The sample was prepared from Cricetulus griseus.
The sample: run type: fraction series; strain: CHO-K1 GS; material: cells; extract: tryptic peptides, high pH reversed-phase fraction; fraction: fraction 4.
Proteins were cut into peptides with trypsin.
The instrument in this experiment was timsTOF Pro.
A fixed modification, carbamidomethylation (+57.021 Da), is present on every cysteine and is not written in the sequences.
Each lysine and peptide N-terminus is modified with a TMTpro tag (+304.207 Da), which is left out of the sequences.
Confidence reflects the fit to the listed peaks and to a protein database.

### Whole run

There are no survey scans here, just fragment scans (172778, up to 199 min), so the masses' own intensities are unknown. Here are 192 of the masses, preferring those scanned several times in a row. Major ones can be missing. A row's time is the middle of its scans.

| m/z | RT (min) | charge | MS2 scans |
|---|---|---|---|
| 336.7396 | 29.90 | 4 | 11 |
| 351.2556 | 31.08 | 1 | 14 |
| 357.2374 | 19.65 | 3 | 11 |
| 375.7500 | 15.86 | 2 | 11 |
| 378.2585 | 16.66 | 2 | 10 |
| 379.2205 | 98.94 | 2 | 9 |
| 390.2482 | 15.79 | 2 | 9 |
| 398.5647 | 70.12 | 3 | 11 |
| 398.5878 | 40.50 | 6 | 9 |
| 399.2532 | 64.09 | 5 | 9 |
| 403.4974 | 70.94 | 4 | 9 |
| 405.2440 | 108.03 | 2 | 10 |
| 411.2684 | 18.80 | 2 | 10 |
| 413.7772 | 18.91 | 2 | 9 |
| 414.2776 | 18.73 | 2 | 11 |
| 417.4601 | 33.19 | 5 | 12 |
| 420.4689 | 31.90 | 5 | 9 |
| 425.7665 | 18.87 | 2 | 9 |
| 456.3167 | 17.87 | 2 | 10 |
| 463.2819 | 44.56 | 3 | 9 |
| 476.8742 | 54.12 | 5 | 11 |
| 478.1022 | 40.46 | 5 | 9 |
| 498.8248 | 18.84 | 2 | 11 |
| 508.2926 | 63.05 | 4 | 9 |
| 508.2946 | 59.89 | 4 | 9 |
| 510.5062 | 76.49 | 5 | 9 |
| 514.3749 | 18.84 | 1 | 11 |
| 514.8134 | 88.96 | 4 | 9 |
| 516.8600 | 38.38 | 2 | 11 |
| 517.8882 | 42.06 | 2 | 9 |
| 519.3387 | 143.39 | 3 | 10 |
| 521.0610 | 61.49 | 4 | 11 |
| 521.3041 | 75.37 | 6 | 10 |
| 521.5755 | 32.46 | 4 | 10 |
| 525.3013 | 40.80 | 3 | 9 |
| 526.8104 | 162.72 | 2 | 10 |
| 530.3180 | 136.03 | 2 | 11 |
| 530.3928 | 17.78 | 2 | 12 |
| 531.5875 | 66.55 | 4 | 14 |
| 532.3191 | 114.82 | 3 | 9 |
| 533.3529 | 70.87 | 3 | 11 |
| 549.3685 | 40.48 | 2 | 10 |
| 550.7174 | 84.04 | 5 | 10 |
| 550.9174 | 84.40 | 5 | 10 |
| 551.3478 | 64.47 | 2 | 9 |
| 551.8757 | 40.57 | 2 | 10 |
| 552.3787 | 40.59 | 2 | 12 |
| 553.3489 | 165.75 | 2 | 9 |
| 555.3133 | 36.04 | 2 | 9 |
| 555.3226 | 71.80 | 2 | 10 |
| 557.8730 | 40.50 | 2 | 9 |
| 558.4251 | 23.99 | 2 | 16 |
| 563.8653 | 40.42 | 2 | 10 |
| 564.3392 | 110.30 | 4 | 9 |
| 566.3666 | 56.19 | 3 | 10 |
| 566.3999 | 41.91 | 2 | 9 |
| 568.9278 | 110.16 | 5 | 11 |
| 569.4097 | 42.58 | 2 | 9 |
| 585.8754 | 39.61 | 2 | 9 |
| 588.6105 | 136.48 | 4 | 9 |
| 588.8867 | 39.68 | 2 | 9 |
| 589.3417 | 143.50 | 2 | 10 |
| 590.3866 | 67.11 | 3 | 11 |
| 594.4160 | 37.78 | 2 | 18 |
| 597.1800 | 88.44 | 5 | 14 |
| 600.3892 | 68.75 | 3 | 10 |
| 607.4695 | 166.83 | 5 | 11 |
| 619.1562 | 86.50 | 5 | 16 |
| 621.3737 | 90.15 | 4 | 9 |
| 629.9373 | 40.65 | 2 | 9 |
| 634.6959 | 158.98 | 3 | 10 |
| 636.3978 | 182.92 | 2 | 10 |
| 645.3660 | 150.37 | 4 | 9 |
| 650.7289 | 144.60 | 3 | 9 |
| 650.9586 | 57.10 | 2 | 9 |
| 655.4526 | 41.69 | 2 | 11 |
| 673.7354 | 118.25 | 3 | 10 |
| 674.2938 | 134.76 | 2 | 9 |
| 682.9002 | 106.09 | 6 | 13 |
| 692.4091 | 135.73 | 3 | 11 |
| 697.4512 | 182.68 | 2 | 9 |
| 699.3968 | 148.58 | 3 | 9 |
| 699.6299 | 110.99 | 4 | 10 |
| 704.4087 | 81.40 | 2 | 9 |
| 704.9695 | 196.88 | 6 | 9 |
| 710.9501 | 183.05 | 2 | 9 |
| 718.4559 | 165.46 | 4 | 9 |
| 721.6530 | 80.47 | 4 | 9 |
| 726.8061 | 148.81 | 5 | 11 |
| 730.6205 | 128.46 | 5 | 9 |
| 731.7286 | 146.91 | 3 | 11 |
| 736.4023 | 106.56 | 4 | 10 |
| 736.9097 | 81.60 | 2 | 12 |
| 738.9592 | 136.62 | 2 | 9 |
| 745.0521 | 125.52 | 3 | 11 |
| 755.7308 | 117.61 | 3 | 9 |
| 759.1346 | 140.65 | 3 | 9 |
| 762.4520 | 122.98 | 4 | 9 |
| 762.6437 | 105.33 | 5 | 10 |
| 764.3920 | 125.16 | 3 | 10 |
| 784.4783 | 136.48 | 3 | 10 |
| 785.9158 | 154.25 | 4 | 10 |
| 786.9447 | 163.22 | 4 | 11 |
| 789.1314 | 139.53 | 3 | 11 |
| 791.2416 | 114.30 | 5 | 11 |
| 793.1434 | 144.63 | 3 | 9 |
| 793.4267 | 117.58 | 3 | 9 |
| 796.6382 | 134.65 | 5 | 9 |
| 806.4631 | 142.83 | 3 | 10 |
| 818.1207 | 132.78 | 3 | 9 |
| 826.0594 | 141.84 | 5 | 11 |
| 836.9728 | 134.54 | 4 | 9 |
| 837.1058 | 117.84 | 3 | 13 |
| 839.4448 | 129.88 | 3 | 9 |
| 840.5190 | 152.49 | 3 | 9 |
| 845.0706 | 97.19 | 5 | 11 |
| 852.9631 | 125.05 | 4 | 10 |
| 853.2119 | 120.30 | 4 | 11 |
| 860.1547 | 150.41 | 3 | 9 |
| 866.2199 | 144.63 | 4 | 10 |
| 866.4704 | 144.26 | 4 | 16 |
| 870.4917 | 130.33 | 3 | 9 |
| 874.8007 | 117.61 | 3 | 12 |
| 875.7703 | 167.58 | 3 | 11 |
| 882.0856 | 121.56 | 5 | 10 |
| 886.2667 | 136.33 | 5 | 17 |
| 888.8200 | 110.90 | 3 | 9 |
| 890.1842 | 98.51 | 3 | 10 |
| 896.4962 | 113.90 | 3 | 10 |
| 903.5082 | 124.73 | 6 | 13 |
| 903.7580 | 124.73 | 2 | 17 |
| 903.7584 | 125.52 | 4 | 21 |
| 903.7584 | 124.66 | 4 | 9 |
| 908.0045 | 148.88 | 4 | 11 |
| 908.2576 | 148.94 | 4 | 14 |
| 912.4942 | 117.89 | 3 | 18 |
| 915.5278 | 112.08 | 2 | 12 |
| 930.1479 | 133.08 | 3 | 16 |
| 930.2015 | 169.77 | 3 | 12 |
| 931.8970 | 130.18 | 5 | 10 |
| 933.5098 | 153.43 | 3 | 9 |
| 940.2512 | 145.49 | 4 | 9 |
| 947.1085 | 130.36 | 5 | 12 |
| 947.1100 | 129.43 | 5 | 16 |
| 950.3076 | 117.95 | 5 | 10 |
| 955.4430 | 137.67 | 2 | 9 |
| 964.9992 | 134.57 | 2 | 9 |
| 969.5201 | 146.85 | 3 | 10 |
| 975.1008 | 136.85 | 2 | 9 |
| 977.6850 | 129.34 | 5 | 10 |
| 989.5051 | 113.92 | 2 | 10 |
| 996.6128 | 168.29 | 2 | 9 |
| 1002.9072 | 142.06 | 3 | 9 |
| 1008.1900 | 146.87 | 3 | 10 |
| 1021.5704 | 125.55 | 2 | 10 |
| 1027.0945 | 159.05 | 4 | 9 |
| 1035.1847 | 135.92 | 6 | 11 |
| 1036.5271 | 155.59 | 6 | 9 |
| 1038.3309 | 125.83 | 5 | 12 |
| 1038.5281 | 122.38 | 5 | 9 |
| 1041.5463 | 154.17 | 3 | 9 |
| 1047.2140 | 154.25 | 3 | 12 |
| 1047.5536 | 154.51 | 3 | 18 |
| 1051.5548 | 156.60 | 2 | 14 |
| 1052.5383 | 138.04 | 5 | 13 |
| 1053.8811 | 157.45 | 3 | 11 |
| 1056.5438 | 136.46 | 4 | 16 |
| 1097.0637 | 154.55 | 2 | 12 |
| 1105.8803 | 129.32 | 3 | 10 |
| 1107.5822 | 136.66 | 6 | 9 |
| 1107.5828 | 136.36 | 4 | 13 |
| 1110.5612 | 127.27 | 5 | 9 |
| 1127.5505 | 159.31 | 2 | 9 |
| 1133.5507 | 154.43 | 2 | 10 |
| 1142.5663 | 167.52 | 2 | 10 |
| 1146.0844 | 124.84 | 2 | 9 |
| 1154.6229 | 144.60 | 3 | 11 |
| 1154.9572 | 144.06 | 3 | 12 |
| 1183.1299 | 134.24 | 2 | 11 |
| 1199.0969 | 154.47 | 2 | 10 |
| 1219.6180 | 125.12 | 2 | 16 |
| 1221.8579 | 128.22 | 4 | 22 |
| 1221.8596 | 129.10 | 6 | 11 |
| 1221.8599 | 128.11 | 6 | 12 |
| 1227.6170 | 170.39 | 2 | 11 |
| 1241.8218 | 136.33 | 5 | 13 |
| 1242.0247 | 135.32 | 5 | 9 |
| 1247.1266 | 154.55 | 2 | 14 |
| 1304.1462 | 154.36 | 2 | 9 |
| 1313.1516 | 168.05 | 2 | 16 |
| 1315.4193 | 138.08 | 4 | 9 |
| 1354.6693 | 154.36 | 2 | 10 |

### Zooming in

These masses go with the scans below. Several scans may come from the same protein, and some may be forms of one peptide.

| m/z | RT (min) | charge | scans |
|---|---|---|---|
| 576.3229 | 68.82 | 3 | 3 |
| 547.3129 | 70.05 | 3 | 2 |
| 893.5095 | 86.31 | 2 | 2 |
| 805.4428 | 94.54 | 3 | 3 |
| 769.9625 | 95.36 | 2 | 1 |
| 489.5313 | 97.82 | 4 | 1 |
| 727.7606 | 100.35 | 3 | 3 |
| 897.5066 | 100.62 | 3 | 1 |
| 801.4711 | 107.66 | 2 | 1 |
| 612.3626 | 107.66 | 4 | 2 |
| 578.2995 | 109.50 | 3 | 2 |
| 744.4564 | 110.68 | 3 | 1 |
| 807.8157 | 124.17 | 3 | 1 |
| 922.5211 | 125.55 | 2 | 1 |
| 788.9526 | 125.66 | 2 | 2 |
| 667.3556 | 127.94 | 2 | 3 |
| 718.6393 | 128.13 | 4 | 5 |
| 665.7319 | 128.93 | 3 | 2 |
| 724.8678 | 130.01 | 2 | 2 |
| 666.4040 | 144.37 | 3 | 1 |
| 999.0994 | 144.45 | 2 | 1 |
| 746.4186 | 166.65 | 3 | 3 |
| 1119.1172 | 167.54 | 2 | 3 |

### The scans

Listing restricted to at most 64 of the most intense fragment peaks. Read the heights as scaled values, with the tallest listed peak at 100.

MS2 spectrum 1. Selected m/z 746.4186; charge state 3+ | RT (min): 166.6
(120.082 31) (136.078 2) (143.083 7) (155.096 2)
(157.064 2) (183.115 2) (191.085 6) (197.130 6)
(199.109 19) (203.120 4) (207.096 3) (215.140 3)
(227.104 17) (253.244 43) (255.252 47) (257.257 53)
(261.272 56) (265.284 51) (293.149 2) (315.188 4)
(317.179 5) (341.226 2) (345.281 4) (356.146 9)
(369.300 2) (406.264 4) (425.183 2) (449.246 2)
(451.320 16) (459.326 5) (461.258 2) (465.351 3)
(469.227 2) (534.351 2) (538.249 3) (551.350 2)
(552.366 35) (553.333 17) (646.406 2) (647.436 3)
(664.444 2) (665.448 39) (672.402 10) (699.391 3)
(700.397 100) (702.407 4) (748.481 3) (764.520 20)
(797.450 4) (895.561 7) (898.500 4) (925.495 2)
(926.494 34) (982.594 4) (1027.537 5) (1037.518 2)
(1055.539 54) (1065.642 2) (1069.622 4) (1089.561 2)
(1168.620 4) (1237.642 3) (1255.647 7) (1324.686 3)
Proposed peptides:
- TFFPEEISSMVLTK [high]
From: a variant or close relative of Heat shock cognate 71 kDa protein (HSPA8, P19378)
Explained peaks:
m/z 120.082: immonium F
m/z 197.130: int. LT-H2O
m/z 199.109: int. PE-CO
m/z 215.140: int. LT
m/z 227.104: int. PE
m/z 356.146: int. PEE
m/z 406.264: b1
m/z 451.320: y1
m/z 469.227: int. PEEI
m/z 534.351: y2-H2O
m/z 552.366: y2
m/z 553.333: b2
m/z 647.436: y3-H2O
m/z 665.448: y3
m/z 672.402: a3
m/z 700.397: b3
m/z 764.520: y4
m/z 797.450: b4
m/z 895.561: y5
m/z 898.500: a5
m/z 926.494: b5
m/z 982.594: y6
m/z 1027.537: a6
m/z 1037.518: b6-H2O
m/z 1055.539: b6
m/z 1069.622: y7
m/z 1168.620: b7
m/z 1237.642: b8-H2O
m/z 1255.647: b8
m/z 1324.686: b9-H2O

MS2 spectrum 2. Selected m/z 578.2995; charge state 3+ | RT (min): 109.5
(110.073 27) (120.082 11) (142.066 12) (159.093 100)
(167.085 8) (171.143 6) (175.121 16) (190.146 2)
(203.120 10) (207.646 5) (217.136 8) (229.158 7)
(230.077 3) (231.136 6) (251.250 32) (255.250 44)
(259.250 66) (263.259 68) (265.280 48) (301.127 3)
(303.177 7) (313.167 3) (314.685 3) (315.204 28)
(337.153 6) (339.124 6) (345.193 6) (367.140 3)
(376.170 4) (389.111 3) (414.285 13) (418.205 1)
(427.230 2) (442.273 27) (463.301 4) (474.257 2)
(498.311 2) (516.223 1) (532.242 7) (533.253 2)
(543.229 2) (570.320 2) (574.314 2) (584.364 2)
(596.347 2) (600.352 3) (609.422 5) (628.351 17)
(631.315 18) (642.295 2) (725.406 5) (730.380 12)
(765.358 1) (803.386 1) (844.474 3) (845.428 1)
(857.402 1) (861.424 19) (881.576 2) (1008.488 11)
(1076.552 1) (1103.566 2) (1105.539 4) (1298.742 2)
Proposed peptides:
- HWPFMVVNDAGR [high]
From: Heat shock cognate 71 kDa protein (HSPA8, P19378)
Explained peaks:
m/z 110.073: immonium H
m/z 120.082: immonium F
m/z 159.093: immonium W
m/z 175.121: y1
m/z 230.077: int. ND
m/z 303.177: y3
m/z 314.685: b2^2
m/z 376.170: int. PFM
m/z 414.285: a1
m/z 418.205: y4
m/z 442.273: b1
m/z 532.242: y5
m/z 600.352: a2
m/z 628.351: b2
m/z 631.315: y6
m/z 725.406: b3
m/z 730.380: y7
m/z 861.424: y8
m/z 1008.488: y9
m/z 1105.539: y10

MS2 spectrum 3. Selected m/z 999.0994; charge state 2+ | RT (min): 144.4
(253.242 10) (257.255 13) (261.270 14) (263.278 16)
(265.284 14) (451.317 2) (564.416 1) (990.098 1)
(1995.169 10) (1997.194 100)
Proposed peptides:
- GIETAGGVMTVLIK [low]
- GLETAGGVMTVLIK [very low]
I/L variants: identical fragment masses.
From: Heat shock cognate 71 kDa protein (HSPA8, P19378), if the peptide is right
Explained peaks (best match):
m/z 451.317: y1
m/z 990.098: precursor-H2O^2
m/z 1997.194: precursor

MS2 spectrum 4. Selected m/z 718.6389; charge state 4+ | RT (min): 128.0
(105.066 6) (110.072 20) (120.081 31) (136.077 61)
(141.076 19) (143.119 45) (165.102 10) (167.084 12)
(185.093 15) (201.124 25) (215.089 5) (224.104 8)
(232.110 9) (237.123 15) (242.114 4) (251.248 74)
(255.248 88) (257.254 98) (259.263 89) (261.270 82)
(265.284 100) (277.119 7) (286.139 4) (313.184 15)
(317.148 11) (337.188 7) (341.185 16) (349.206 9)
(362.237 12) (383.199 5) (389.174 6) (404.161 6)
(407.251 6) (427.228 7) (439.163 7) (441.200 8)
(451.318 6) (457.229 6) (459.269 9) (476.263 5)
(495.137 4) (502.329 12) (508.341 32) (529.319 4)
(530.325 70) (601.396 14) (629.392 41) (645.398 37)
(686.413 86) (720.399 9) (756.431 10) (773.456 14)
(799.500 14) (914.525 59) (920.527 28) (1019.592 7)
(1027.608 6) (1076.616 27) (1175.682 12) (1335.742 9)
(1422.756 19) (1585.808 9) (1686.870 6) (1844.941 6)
Proposed peptides:
- GPAVGIDLGTTYSCVGVFQHGK [high]
From: Heat shock cognate 71 kDa protein (HSPA8, P19378)
Explained peaks:
m/z 110.072: immonium H
m/z 120.081: immonium F
m/z 136.077: immonium Y
m/z 286.139: int. GID
m/z 362.237: b1
m/z 404.161: int. SCVG
m/z 451.318: y1
m/z 502.329: a3
m/z 508.341: y2
m/z 530.325: b3
m/z 601.396: a4
m/z 629.392: b4
m/z 645.398: y3
m/z 686.413: b5
m/z 756.431: y4-NH3
m/z 773.456: y4
m/z 799.500: b6
m/z 914.525: b7
m/z 920.527: y5
m/z 1019.592: y6
m/z 1027.608: b8
m/z 1076.616: y7
m/z 1175.682: y8
m/z 1422.756: y10
m/z 1585.808: y11
m/z 1686.870: y12
m/z 1844.941: y14

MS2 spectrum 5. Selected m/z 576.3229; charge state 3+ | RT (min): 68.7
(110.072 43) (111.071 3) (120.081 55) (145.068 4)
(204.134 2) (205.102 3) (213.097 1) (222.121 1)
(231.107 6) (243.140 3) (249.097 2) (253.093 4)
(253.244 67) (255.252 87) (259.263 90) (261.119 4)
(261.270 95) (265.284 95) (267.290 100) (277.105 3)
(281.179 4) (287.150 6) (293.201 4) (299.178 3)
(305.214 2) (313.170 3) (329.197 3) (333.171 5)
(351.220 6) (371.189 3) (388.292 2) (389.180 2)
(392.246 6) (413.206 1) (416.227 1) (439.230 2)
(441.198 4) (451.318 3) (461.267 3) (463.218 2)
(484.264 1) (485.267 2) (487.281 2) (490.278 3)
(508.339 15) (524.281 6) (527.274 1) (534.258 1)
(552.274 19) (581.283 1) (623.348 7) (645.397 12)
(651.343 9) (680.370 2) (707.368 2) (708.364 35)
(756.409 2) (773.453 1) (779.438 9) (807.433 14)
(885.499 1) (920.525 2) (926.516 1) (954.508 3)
Compared with scan 4, the neutral mass is about 1144.58 Da lighter. Recurring here: that scan's y1, y2, y3, y4 and y5.
Proposed peptides:
- SCVGVFQHGK [high]
From: Heat shock cognate 71 kDa protein (HSPA8, P19378)
Explained peaks:
m/z 110.072: immonium H
m/z 120.081: immonium F
m/z 305.214: cleaved tag
m/z 392.246: b1
m/z 451.318: y1
m/z 508.339: y2
m/z 524.281: a2
m/z 552.274: b2
m/z 623.348: a3
m/z 645.397: y3
m/z 651.343: b3
m/z 680.370: a4
m/z 708.364: b4
m/z 773.453: y4
m/z 779.438: a5
m/z 807.433: b5
m/z 920.525: y5
m/z 954.508: b6

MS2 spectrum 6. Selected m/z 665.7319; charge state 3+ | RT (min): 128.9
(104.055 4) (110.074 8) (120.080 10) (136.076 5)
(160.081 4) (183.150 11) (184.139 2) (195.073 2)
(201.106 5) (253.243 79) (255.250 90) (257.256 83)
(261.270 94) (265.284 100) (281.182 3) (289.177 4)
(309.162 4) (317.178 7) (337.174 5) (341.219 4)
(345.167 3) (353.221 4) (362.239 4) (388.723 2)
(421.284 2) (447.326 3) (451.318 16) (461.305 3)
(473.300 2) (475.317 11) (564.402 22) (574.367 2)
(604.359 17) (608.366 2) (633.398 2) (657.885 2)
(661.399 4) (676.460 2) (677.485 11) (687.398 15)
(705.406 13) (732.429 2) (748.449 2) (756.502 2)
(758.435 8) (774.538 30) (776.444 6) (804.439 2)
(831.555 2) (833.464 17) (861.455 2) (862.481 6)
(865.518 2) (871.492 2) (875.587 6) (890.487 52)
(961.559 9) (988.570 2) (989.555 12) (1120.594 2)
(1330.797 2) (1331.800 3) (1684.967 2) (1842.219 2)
Proposed peptides:
- GIETAGGVMTPLIK [high]
From: a variant or close relative of Heat shock cognate 71 kDa protein (HSPA8, P19378)
Explained peaks:
m/z 447.326: a2
m/z 451.318: y1
m/z 475.317: b2
m/z 564.402: y2
m/z 604.359: b3
m/z 677.485: y3
m/z 687.398: b4-H2O
m/z 705.406: b4
m/z 748.449: a5
m/z 758.435: b5-H2O
m/z 774.538: y4
m/z 776.444: b5
m/z 833.464: b6
m/z 875.587: y5
m/z 890.487: b7
m/z 961.559: a8
m/z 989.555: b8
m/z 1120.594: b9

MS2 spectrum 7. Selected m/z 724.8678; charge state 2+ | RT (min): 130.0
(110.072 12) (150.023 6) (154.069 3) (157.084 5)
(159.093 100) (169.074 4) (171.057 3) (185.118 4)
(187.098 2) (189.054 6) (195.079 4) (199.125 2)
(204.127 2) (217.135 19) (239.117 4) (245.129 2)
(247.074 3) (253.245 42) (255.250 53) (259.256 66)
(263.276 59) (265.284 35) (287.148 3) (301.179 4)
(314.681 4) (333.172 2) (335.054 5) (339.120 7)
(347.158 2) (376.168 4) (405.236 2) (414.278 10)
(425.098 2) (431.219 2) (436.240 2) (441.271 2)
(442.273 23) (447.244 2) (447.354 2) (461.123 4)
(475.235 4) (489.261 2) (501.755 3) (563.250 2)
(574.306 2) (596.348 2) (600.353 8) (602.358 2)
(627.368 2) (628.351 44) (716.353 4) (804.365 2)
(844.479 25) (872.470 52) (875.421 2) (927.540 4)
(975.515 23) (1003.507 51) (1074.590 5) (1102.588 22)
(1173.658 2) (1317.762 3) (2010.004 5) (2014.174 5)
Against scan 2, the neutral mass is about 284.16 Da lighter. Recurring here: that scan's b1 and b2. Moved by the same mass: that scan's y6 to 347.158 (y3 here).
Proposed peptides:
- HWPFMVVND [fairly high]
From: Heat shock cognate 71 kDa protein (HSPA8, P19378)
Explained peaks:
m/z 110.072: immonium H
m/z 159.093: immonium W
m/z 217.135: int. PF-CO
m/z 245.129: int. PF
m/z 347.158: y3
m/z 376.168: int. PFM
m/z 414.278: a1
m/z 442.273: b1
m/z 475.235: int. PFMV
m/z 574.306: int. PFMVV
m/z 600.353: a2
m/z 628.351: b2
m/z 716.353: precursor-NH3^2
m/z 804.365: y7-NH3
m/z 844.479: a4
m/z 872.470: b4
m/z 975.515: a5
m/z 1003.507: b5
m/z 1074.590: a6
m/z 1102.588: b6

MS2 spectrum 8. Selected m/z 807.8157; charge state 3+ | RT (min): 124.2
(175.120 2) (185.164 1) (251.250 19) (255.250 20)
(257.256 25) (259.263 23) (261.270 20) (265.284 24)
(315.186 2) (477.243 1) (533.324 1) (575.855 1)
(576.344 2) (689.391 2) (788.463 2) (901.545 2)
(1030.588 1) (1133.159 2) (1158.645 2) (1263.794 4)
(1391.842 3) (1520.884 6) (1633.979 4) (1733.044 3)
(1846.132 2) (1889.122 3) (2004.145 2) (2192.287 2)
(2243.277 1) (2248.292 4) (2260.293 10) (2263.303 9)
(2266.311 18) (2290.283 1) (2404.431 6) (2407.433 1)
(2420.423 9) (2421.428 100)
Proposed peptides:
- LDKGQIQEIVLVGGSTR [fairly high]
From: a variant or close relative of Heat shock cognate 71 kDa protein (HSPA8, P19378)
Explained peaks:
m/z 175.120: y1
m/z 477.243: y5
m/z 533.324: b2
m/z 575.855: b5^2
m/z 689.391: y7
m/z 788.463: y8
m/z 901.545: y9
m/z 1030.588: y10
m/z 1158.645: y11
m/z 1263.794: b6
m/z 1391.842: b7
m/z 1520.884: b8
m/z 1633.979: b9
m/z 1733.044: b10
m/z 1846.132: b11
m/z 1889.122: y15
m/z 2004.145: y16
m/z 2421.428: precursor

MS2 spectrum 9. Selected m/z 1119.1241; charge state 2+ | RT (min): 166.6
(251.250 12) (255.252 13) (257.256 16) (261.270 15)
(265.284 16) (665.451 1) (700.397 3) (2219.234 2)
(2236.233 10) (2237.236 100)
Proposed peptides:
- TFFPEEISSMVLTK [low]
From: a variant or close relative of Heat shock cognate 71 kDa protein (HSPA8, P19378), if the peptide is right
Explained peaks:
m/z 665.451: y3
m/z 700.397: b3
m/z 2237.236: precursor

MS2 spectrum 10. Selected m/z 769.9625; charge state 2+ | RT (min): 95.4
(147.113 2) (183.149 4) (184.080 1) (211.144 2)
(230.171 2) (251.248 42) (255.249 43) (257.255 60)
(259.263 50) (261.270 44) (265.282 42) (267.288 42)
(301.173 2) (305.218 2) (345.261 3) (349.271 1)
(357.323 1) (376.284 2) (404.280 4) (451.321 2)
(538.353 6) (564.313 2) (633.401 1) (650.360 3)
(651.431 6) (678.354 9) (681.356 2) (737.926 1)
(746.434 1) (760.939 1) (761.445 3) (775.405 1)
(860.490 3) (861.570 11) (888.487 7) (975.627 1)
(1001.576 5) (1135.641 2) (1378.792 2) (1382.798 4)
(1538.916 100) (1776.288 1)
Proposed peptides:
- VCNPIISK [fairly high]
From: a variant or close relative of Heat shock cognate 71 kDa protein (HSPA8, P19378)
Explained peaks:
m/z 376.284: a1
m/z 404.280: b1
m/z 451.321: y1
m/z 538.353: y2
m/z 564.313: b2
m/z 650.360: a3
m/z 651.431: y3
m/z 678.354: b3
m/z 761.445: precursor-NH3^2
m/z 775.405: b4
m/z 860.490: a5
m/z 861.570: y5
m/z 888.487: b5
m/z 975.627: y6
m/z 1001.576: b6
m/z 1135.641: y7
m/z 1538.916: precursor

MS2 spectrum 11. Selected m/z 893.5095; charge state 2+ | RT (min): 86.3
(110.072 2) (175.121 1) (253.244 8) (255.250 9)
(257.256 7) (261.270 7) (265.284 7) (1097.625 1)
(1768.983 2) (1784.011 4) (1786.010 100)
Proposed peptides:
- SQIHDIVLVGGSTR [low]
From: Heat shock cognate 71 kDa protein (HSPA8, P19378), if the peptide is right
Explained peaks:
m/z 110.072: immonium H
m/z 175.121: y1
m/z 1097.625: b7
m/z 1786.010: precursor

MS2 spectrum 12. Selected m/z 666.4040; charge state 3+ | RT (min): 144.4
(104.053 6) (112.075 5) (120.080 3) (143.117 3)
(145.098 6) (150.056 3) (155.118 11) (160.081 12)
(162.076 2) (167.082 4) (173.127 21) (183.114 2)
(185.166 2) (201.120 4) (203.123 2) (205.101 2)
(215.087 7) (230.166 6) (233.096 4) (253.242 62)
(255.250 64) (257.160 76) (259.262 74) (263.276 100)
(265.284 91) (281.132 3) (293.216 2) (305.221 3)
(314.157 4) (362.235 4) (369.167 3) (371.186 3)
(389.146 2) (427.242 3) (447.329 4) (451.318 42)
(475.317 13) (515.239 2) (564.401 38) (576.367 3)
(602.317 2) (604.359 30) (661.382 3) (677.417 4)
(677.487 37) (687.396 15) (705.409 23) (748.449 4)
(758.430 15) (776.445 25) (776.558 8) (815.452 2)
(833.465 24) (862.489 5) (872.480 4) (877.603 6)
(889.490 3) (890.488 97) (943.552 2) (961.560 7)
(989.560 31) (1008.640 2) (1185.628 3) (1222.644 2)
Proposed peptides:
- GIETAGGVMTVLIK [medium]
- GLETAGGVMTVLIK [very low]
I/L variants: identical fragment masses.
From: Heat shock cognate 71 kDa protein (HSPA8, P19378)
Explained peaks (best match):
m/z 104.053: immonium M
m/z 205.101: int. MT-CO
m/z 233.096: int. MT
m/z 362.235: b1
m/z 447.329: a2
m/z 451.318: y1
m/z 475.317: b2
m/z 564.401: y2
m/z 576.367: a3
m/z 604.359: b3
m/z 677.417: a4
m/z 677.487: y3
m/z 687.396: b4-H2O
m/z 705.409: b4
m/z 748.449: a5
m/z 758.430: b5-H2O
m/z 776.445: b5
m/z 776.558: y4
m/z 815.452: b6-H2O
m/z 833.465: b6
m/z 862.489: a7
m/z 872.480: b7-H2O
m/z 877.603: y5
m/z 890.488: b7
m/z 961.560: a8
m/z 989.560: b8
m/z 1008.640: y6

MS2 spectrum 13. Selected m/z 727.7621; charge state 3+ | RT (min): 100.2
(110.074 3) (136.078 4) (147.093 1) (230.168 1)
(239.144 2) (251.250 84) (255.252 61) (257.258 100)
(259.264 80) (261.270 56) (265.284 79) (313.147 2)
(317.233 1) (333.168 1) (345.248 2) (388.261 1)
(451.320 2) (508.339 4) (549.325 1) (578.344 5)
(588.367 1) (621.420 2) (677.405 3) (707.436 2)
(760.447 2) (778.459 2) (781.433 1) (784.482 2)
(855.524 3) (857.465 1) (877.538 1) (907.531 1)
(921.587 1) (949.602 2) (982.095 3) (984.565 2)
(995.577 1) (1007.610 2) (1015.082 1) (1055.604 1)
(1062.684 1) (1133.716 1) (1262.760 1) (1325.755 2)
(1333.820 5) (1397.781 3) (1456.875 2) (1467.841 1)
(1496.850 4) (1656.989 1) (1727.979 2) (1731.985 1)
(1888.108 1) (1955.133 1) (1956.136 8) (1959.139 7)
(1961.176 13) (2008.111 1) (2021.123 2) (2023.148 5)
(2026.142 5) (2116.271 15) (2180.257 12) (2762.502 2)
Proposed peptides:
- M(+15.99)KEIAEAYLGK [fairly high]
From: Heat shock cognate 71 kDa protein (HSPA8, P19378)
Explained peaks:
m/z 136.078: immonium Y
m/z 451.320: y1
m/z 508.339: y2
m/z 621.420: y3
m/z 784.482: y4
m/z 855.524: y5
m/z 857.465: b10-NH3^2
m/z 984.565: y6
m/z 995.577: b3-H2O
m/z 1055.604: y7
m/z 1133.716: b5-CH4SO
m/z 1262.760: b6-CH4SO
m/z 1397.781: b7
m/z 1496.850: b8-CH4SO

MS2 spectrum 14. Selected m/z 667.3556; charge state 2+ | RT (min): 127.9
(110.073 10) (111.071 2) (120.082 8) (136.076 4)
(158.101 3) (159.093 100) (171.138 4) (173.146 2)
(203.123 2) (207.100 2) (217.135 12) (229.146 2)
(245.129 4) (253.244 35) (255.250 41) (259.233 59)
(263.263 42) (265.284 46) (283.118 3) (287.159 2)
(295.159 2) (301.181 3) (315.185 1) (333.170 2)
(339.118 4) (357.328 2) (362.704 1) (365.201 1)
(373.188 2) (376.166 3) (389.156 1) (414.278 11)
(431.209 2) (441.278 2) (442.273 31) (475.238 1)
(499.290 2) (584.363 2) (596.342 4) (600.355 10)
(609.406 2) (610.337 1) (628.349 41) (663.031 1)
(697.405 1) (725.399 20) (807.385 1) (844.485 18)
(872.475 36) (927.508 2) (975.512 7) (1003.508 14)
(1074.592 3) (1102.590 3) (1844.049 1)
Compared with scan 7, this peptide measures about 115.02 Da lighter. Shared peaks include that scan's b1, b2, b4, b5 and b6.
Proposed peptides:
- HWPFMVVN [fairly high]
From: Heat shock cognate 71 kDa protein (HSPA8, P19378)
Explained peaks:
m/z 110.073: immonium H
m/z 120.082: immonium F
m/z 159.093: immonium W
m/z 217.135: int. PF-CO
m/z 245.129: int. PF
m/z 376.166: int. PFM
m/z 414.278: a1
m/z 431.209: int. WPF
m/z 442.273: b1
m/z 475.238: int. PFMV
m/z 600.355: a2
m/z 610.337: b2-H2O
m/z 628.349: b2
m/z 697.405: a3
m/z 725.399: b3
m/z 872.475: b4
m/z 975.512: a5
m/z 1003.508: b5
m/z 1102.590: b6

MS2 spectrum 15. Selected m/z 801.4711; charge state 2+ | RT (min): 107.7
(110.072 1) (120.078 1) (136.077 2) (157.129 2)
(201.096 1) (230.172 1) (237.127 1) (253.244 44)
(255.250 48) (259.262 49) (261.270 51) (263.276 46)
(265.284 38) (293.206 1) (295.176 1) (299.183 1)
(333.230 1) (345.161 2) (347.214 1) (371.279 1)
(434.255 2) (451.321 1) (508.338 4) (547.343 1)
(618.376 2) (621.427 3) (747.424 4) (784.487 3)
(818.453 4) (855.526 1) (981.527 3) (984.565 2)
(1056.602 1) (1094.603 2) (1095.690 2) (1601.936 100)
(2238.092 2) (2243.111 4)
Relative to scan 13, the neutral mass is about 579.34 Da lighter. Shared peaks include scan 13's y1, y2, y3, y4, y5 and y6. Moved by the same mass: scan 13's b7 to 818.453 (b5 here).
Proposed peptides:
- EIAEAYLGK [fairly high]
From: Heat shock cognate 71 kDa protein (HSPA8, P19378)
Explained peaks:
m/z 136.077: immonium Y
m/z 434.255: b1
m/z 451.321: y1
m/z 508.338: y2
m/z 547.343: b2
m/z 618.376: b3
m/z 621.427: y3
m/z 747.424: b4
m/z 784.487: y4
m/z 818.453: b5
m/z 855.526: y5
m/z 981.527: b6
m/z 984.565: y6
m/z 1094.603: b7
m/z 1601.936: precursor

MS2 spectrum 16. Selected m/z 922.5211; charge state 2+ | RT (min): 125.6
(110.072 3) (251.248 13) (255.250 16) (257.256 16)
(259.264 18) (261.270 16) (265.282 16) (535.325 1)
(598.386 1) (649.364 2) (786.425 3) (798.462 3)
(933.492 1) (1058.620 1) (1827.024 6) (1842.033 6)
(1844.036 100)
Proposed peptides:
- MVNHFIAEFK [fairly high]
From: Heat shock cognate 71 kDa protein (HSPA8, P19378)
Explained peaks:
m/z 110.072: immonium H
m/z 535.325: b2
m/z 598.386: y2
m/z 649.364: b3
m/z 786.425: b4
m/z 798.462: y4
m/z 933.492: b5
m/z 1058.620: y6
m/z 1844.036: precursor

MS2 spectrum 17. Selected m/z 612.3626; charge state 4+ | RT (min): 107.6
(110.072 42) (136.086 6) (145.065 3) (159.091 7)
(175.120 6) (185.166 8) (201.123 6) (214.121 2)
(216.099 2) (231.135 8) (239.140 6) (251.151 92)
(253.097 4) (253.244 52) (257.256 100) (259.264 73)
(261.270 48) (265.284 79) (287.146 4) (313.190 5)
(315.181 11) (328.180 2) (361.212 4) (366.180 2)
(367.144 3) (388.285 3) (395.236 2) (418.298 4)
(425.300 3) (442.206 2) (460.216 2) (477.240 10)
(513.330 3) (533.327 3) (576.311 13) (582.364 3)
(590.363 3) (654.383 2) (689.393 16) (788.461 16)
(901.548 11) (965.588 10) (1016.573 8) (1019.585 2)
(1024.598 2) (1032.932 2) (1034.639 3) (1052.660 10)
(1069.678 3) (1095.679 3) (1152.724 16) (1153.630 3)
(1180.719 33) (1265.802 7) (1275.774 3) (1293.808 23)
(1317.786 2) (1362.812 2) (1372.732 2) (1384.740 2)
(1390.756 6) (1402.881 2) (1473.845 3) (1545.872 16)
Proposed peptides:
- LDKSQIHDIVLVGGSTR [high]
From: Heat shock cognate 71 kDa protein (HSPA8, P19378)
Explained peaks:
m/z 110.072: immonium H
m/z 175.120: y1
m/z 366.180: int. IHD
m/z 418.298: b1
m/z 460.216: y5-NH3
m/z 477.240: y5
m/z 533.327: b2
m/z 576.311: y6
m/z 689.393: y7
m/z 788.461: y8
m/z 901.548: y9
m/z 1016.573: y10
m/z 1034.639: b4-H2O
m/z 1052.660: b4
m/z 1152.724: a5
m/z 1153.630: y11
m/z 1180.719: b5
m/z 1265.802: a6
m/z 1293.808: b6
m/z 1545.872: b8

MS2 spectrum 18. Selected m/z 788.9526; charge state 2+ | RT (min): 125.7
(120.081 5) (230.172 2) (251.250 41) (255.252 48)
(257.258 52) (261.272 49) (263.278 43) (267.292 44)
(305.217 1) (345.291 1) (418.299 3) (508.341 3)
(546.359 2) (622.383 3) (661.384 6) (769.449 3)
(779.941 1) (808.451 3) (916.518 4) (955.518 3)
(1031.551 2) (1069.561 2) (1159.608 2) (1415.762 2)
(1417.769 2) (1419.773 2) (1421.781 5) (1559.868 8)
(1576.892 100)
Proposed peptides:
- LQDFFNGK [fairly high]
From: Heat shock cognate 71 kDa protein (HSPA8, P19378)
Explained peaks:
m/z 120.081: immonium F
m/z 418.299: b1
m/z 508.341: y2
m/z 546.359: b2
m/z 622.383: y3
m/z 661.384: b3
m/z 769.449: y4
m/z 779.941: precursor-H2O^2
m/z 808.451: b4
m/z 916.518: y5
m/z 955.518: b5
m/z 1031.551: y6
m/z 1069.561: b6
m/z 1159.608: y7
m/z 1576.892: precursor

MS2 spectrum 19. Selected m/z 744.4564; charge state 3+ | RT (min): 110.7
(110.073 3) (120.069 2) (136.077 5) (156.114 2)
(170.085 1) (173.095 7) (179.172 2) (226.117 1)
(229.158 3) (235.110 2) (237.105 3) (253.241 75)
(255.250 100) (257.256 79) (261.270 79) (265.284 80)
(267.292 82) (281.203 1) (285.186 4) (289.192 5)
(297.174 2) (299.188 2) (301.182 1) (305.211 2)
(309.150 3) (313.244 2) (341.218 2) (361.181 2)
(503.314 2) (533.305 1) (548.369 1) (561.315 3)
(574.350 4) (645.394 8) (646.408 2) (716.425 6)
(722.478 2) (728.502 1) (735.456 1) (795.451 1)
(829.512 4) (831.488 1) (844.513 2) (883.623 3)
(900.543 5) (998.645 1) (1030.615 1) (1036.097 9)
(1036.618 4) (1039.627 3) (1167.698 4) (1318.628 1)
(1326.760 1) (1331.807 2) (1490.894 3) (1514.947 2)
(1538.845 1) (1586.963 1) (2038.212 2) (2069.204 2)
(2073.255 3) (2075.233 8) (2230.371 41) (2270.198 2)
Proposed peptides:
- PTAAAIAYGLDKK [fairly high]
From: Heat shock cognate 71 kDa protein (HSPA8, P19378)
Explained peaks:
m/z 136.077: immonium Y
m/z 305.211: cleaved tag
m/z 503.314: b2
m/z 574.350: b3
m/z 645.394: b4
m/z 716.425: b5
m/z 829.512: b6
m/z 883.623: y2
m/z 900.543: b7
m/z 998.645: y3
m/z 1331.807: y6
m/z 1586.963: y9

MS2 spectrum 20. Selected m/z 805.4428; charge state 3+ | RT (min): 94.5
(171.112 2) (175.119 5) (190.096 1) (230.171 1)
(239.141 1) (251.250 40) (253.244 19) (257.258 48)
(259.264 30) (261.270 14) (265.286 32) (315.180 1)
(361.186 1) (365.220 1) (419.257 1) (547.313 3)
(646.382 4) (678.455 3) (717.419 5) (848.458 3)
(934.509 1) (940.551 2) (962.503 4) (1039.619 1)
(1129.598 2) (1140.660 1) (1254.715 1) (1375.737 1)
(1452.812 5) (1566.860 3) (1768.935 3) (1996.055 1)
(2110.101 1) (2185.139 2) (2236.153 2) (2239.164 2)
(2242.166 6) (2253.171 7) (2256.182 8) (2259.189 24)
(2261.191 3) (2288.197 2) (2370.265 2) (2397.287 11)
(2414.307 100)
Proposed peptides:
- NQVAMNPTNTVFDAKR [fairly high]
From: Heat shock cognate 71 kDa protein (HSPA8, P19378)
Explained peaks:
m/z 175.119: y1
m/z 419.257: b1
m/z 547.313: b2
m/z 646.382: b3
m/z 678.455: y3
m/z 717.419: b4
m/z 848.458: b5
m/z 934.509: y14^2
m/z 940.551: y5
m/z 962.503: b6
m/z 1039.619: y6
m/z 1140.660: y7
m/z 1254.715: y8
m/z 1452.812: y10
m/z 1566.860: y11
m/z 1768.935: y13
m/z 1996.055: y15
m/z 2414.307: precursor

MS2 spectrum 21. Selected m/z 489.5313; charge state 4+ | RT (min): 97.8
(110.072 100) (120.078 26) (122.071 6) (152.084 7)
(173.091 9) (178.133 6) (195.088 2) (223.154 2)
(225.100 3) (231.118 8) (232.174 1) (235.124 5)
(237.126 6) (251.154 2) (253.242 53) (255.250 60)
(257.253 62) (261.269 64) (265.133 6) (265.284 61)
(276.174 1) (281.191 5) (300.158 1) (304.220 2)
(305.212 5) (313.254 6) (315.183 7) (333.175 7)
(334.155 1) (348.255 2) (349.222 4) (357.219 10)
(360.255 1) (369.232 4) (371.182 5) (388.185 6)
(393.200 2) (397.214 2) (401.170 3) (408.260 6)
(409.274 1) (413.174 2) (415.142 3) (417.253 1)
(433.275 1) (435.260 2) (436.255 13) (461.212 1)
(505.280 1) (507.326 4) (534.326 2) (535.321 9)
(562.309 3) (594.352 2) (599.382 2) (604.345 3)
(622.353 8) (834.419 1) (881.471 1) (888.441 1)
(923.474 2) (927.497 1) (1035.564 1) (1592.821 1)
Proposed peptides: no peptide assigned

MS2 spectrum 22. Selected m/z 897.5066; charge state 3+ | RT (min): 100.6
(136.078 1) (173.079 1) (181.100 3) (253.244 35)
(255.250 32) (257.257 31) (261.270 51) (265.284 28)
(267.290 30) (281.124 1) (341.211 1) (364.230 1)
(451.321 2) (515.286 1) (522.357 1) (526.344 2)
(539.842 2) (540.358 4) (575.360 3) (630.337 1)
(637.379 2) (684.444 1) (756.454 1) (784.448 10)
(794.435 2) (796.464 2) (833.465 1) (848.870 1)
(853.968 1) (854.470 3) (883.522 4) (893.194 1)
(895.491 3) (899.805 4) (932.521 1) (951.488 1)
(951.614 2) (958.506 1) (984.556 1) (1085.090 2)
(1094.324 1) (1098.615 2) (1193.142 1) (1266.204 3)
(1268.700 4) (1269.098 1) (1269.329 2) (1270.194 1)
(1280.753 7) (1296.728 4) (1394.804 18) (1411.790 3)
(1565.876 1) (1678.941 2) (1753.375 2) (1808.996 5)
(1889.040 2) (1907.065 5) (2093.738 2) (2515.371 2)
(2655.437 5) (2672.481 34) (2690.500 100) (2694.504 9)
Proposed peptides:
- KNQVAMNPTNTVFDAK [fairly high]
From: Heat shock cognate 71 kDa protein (HSPA8, P19378)
Explained peaks:
m/z 451.321: y1
m/z 522.357: y2
m/z 539.842: b4^2
m/z 575.360: b5^2
m/z 637.379: y3
m/z 784.448: y4
m/z 853.968: b10^2
m/z 883.522: y5
m/z 895.491: b11-H2O^2
m/z 951.614: a3
m/z 984.556: y6
m/z 1085.090: b14^2
m/z 1098.615: y7
m/z 1280.753: b6
m/z 1296.728: y9
m/z 1394.804: b7
m/z 1889.040: b12-H2O
m/z 1907.065: b12
m/z 2690.500: precursor

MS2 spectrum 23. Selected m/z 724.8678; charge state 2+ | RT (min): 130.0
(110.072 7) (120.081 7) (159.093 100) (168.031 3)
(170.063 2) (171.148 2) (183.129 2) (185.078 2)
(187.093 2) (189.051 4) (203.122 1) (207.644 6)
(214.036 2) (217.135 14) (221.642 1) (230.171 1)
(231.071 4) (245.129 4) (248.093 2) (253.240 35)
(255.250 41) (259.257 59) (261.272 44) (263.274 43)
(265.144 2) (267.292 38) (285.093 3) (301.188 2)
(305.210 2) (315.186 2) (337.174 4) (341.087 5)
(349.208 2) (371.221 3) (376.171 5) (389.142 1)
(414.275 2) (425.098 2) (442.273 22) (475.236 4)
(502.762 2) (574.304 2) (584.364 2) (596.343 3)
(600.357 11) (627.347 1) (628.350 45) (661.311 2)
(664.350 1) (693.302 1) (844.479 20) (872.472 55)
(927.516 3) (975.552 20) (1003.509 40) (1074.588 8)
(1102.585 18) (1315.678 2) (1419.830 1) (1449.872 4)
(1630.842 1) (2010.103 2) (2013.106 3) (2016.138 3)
Same precursor as scan 7 and at about the same time. Recurring here: that scan's b1, b2, b4, b5 and b6.
Proposed peptides:
- HWPFMVVND [fairly high]
From: Heat shock cognate 71 kDa protein (HSPA8, P19378)
Explained peaks:
m/z 110.072: immonium H
m/z 120.081: immonium F
m/z 159.093: immonium W
m/z 217.135: int. PF-CO
m/z 245.129: int. PF
m/z 376.171: int. PFM
m/z 414.275: a1
m/z 442.273: b1
m/z 475.236: int. PFMV
m/z 574.304: int. PFMVV
m/z 600.357: a2
m/z 628.350: b2
m/z 844.479: a4
m/z 872.472: b4
m/z 1003.509: b5
m/z 1074.588: a6
m/z 1102.585: b6
m/z 1315.678: b8

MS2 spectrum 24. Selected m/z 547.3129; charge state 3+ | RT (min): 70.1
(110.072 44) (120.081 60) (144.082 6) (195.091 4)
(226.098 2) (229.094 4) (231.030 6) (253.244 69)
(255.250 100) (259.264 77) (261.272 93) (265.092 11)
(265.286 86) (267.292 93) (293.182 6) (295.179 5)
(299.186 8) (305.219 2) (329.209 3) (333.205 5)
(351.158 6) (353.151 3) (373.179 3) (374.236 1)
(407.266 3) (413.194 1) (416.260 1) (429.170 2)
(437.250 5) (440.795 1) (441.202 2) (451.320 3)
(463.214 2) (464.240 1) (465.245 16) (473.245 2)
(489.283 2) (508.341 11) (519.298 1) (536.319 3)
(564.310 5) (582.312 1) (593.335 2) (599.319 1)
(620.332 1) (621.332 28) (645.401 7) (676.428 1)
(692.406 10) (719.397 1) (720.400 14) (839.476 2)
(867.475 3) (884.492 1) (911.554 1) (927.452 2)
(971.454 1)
Relative to scan 5, this peptide measures about 87.03 Da lighter. Recurring here: that scan's y1, y2 and y3. Moved by the same mass: that scan's b2 to 465.245 (b1 here), b3 to 564.310 (b2 here), b4 to 621.332 (b3 here), b5 to 720.400 (b4 here), b6 to 867.475 (b5 here).
Proposed peptides:
- CVGVFQHGK [fairly high]
From: Heat shock cognate 71 kDa protein (HSPA8, P19378)
Explained peaks:
m/z 110.072: immonium H
m/z 120.081: immonium F
m/z 413.194: int. FQH
m/z 437.250: a1
m/z 451.320: y1
m/z 465.245: b1
m/z 508.341: y2
m/z 536.319: a2
m/z 564.310: b2
m/z 593.335: a3
m/z 621.332: b3
m/z 645.401: y3
m/z 692.406: a4
m/z 720.400: b4
m/z 839.476: a5
m/z 867.475: b5

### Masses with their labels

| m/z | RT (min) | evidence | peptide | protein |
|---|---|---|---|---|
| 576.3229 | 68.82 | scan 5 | SCVGVFQHGK | HSPA8 |
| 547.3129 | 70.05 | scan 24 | CVGVFQHGK | HSPA8 |
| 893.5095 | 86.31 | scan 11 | SQIHDIVLVGGSTR (uncertain) | HSPA8, if the peptide is right |
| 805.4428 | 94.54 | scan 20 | NQVAMNPTNTVFDAKR | HSPA8 |
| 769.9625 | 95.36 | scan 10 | VCNPIISK | a variant or close relative of HSPA8 |
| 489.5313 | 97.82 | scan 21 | unknown | - |
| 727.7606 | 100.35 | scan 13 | M(+15.99)KEIAEAYLGK | HSPA8 |
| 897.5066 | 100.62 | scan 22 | KNQVAMNPTNTVFDAK | HSPA8 |
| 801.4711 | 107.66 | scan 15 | EIAEAYLGK | HSPA8 |
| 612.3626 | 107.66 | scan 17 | LDKSQIHDIVLVGGSTR | HSPA8 |
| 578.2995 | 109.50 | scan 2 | HWPFMVVNDAGR | HSPA8 |
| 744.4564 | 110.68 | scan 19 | PTAAAIAYGLDKK | HSPA8 |
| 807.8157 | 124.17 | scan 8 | LDKGQIQEIVLVGGSTR | a variant or close relative of HSPA8 |
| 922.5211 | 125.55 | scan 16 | MVNHFIAEFK | HSPA8 |
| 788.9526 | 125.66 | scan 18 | LQDFFNGK | HSPA8 |
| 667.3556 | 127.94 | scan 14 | HWPFMVVN | HSPA8 |
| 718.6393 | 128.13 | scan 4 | GPAVGIDLGTTYSCVGVFQHGK | HSPA8 |
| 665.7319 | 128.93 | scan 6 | GIETAGGVMTPLIK | a variant or close relative of HSPA8 |
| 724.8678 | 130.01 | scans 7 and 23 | HWPFMVVND | HSPA8 |
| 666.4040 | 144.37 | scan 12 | GIETAGGVMTVLIK (I or L uncertain) | HSPA8 |
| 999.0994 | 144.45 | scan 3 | GIETAGGVMTVLIK (only a guess) | HSPA8, if the peptide is right |
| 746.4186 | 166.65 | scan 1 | TFFPEEISSMVLTK | a variant or close relative of HSPA8 |
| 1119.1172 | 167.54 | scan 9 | TFFPEEISSMVLTK (uncertain) | a variant or close relative of HSPA8, if the peptide is right |

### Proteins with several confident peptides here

- Scans 1, 2, 4, 5, 6, 7, 8, 10, 12, 13, 14, 15, 16, 17, 18, 19, 20, 22, 23 and 24: 19 peptides of Heat shock cognate 71 kDa protein (HSPA8, P19378) or of its close relatives. Scans 3, 9 and 11 may belong here too.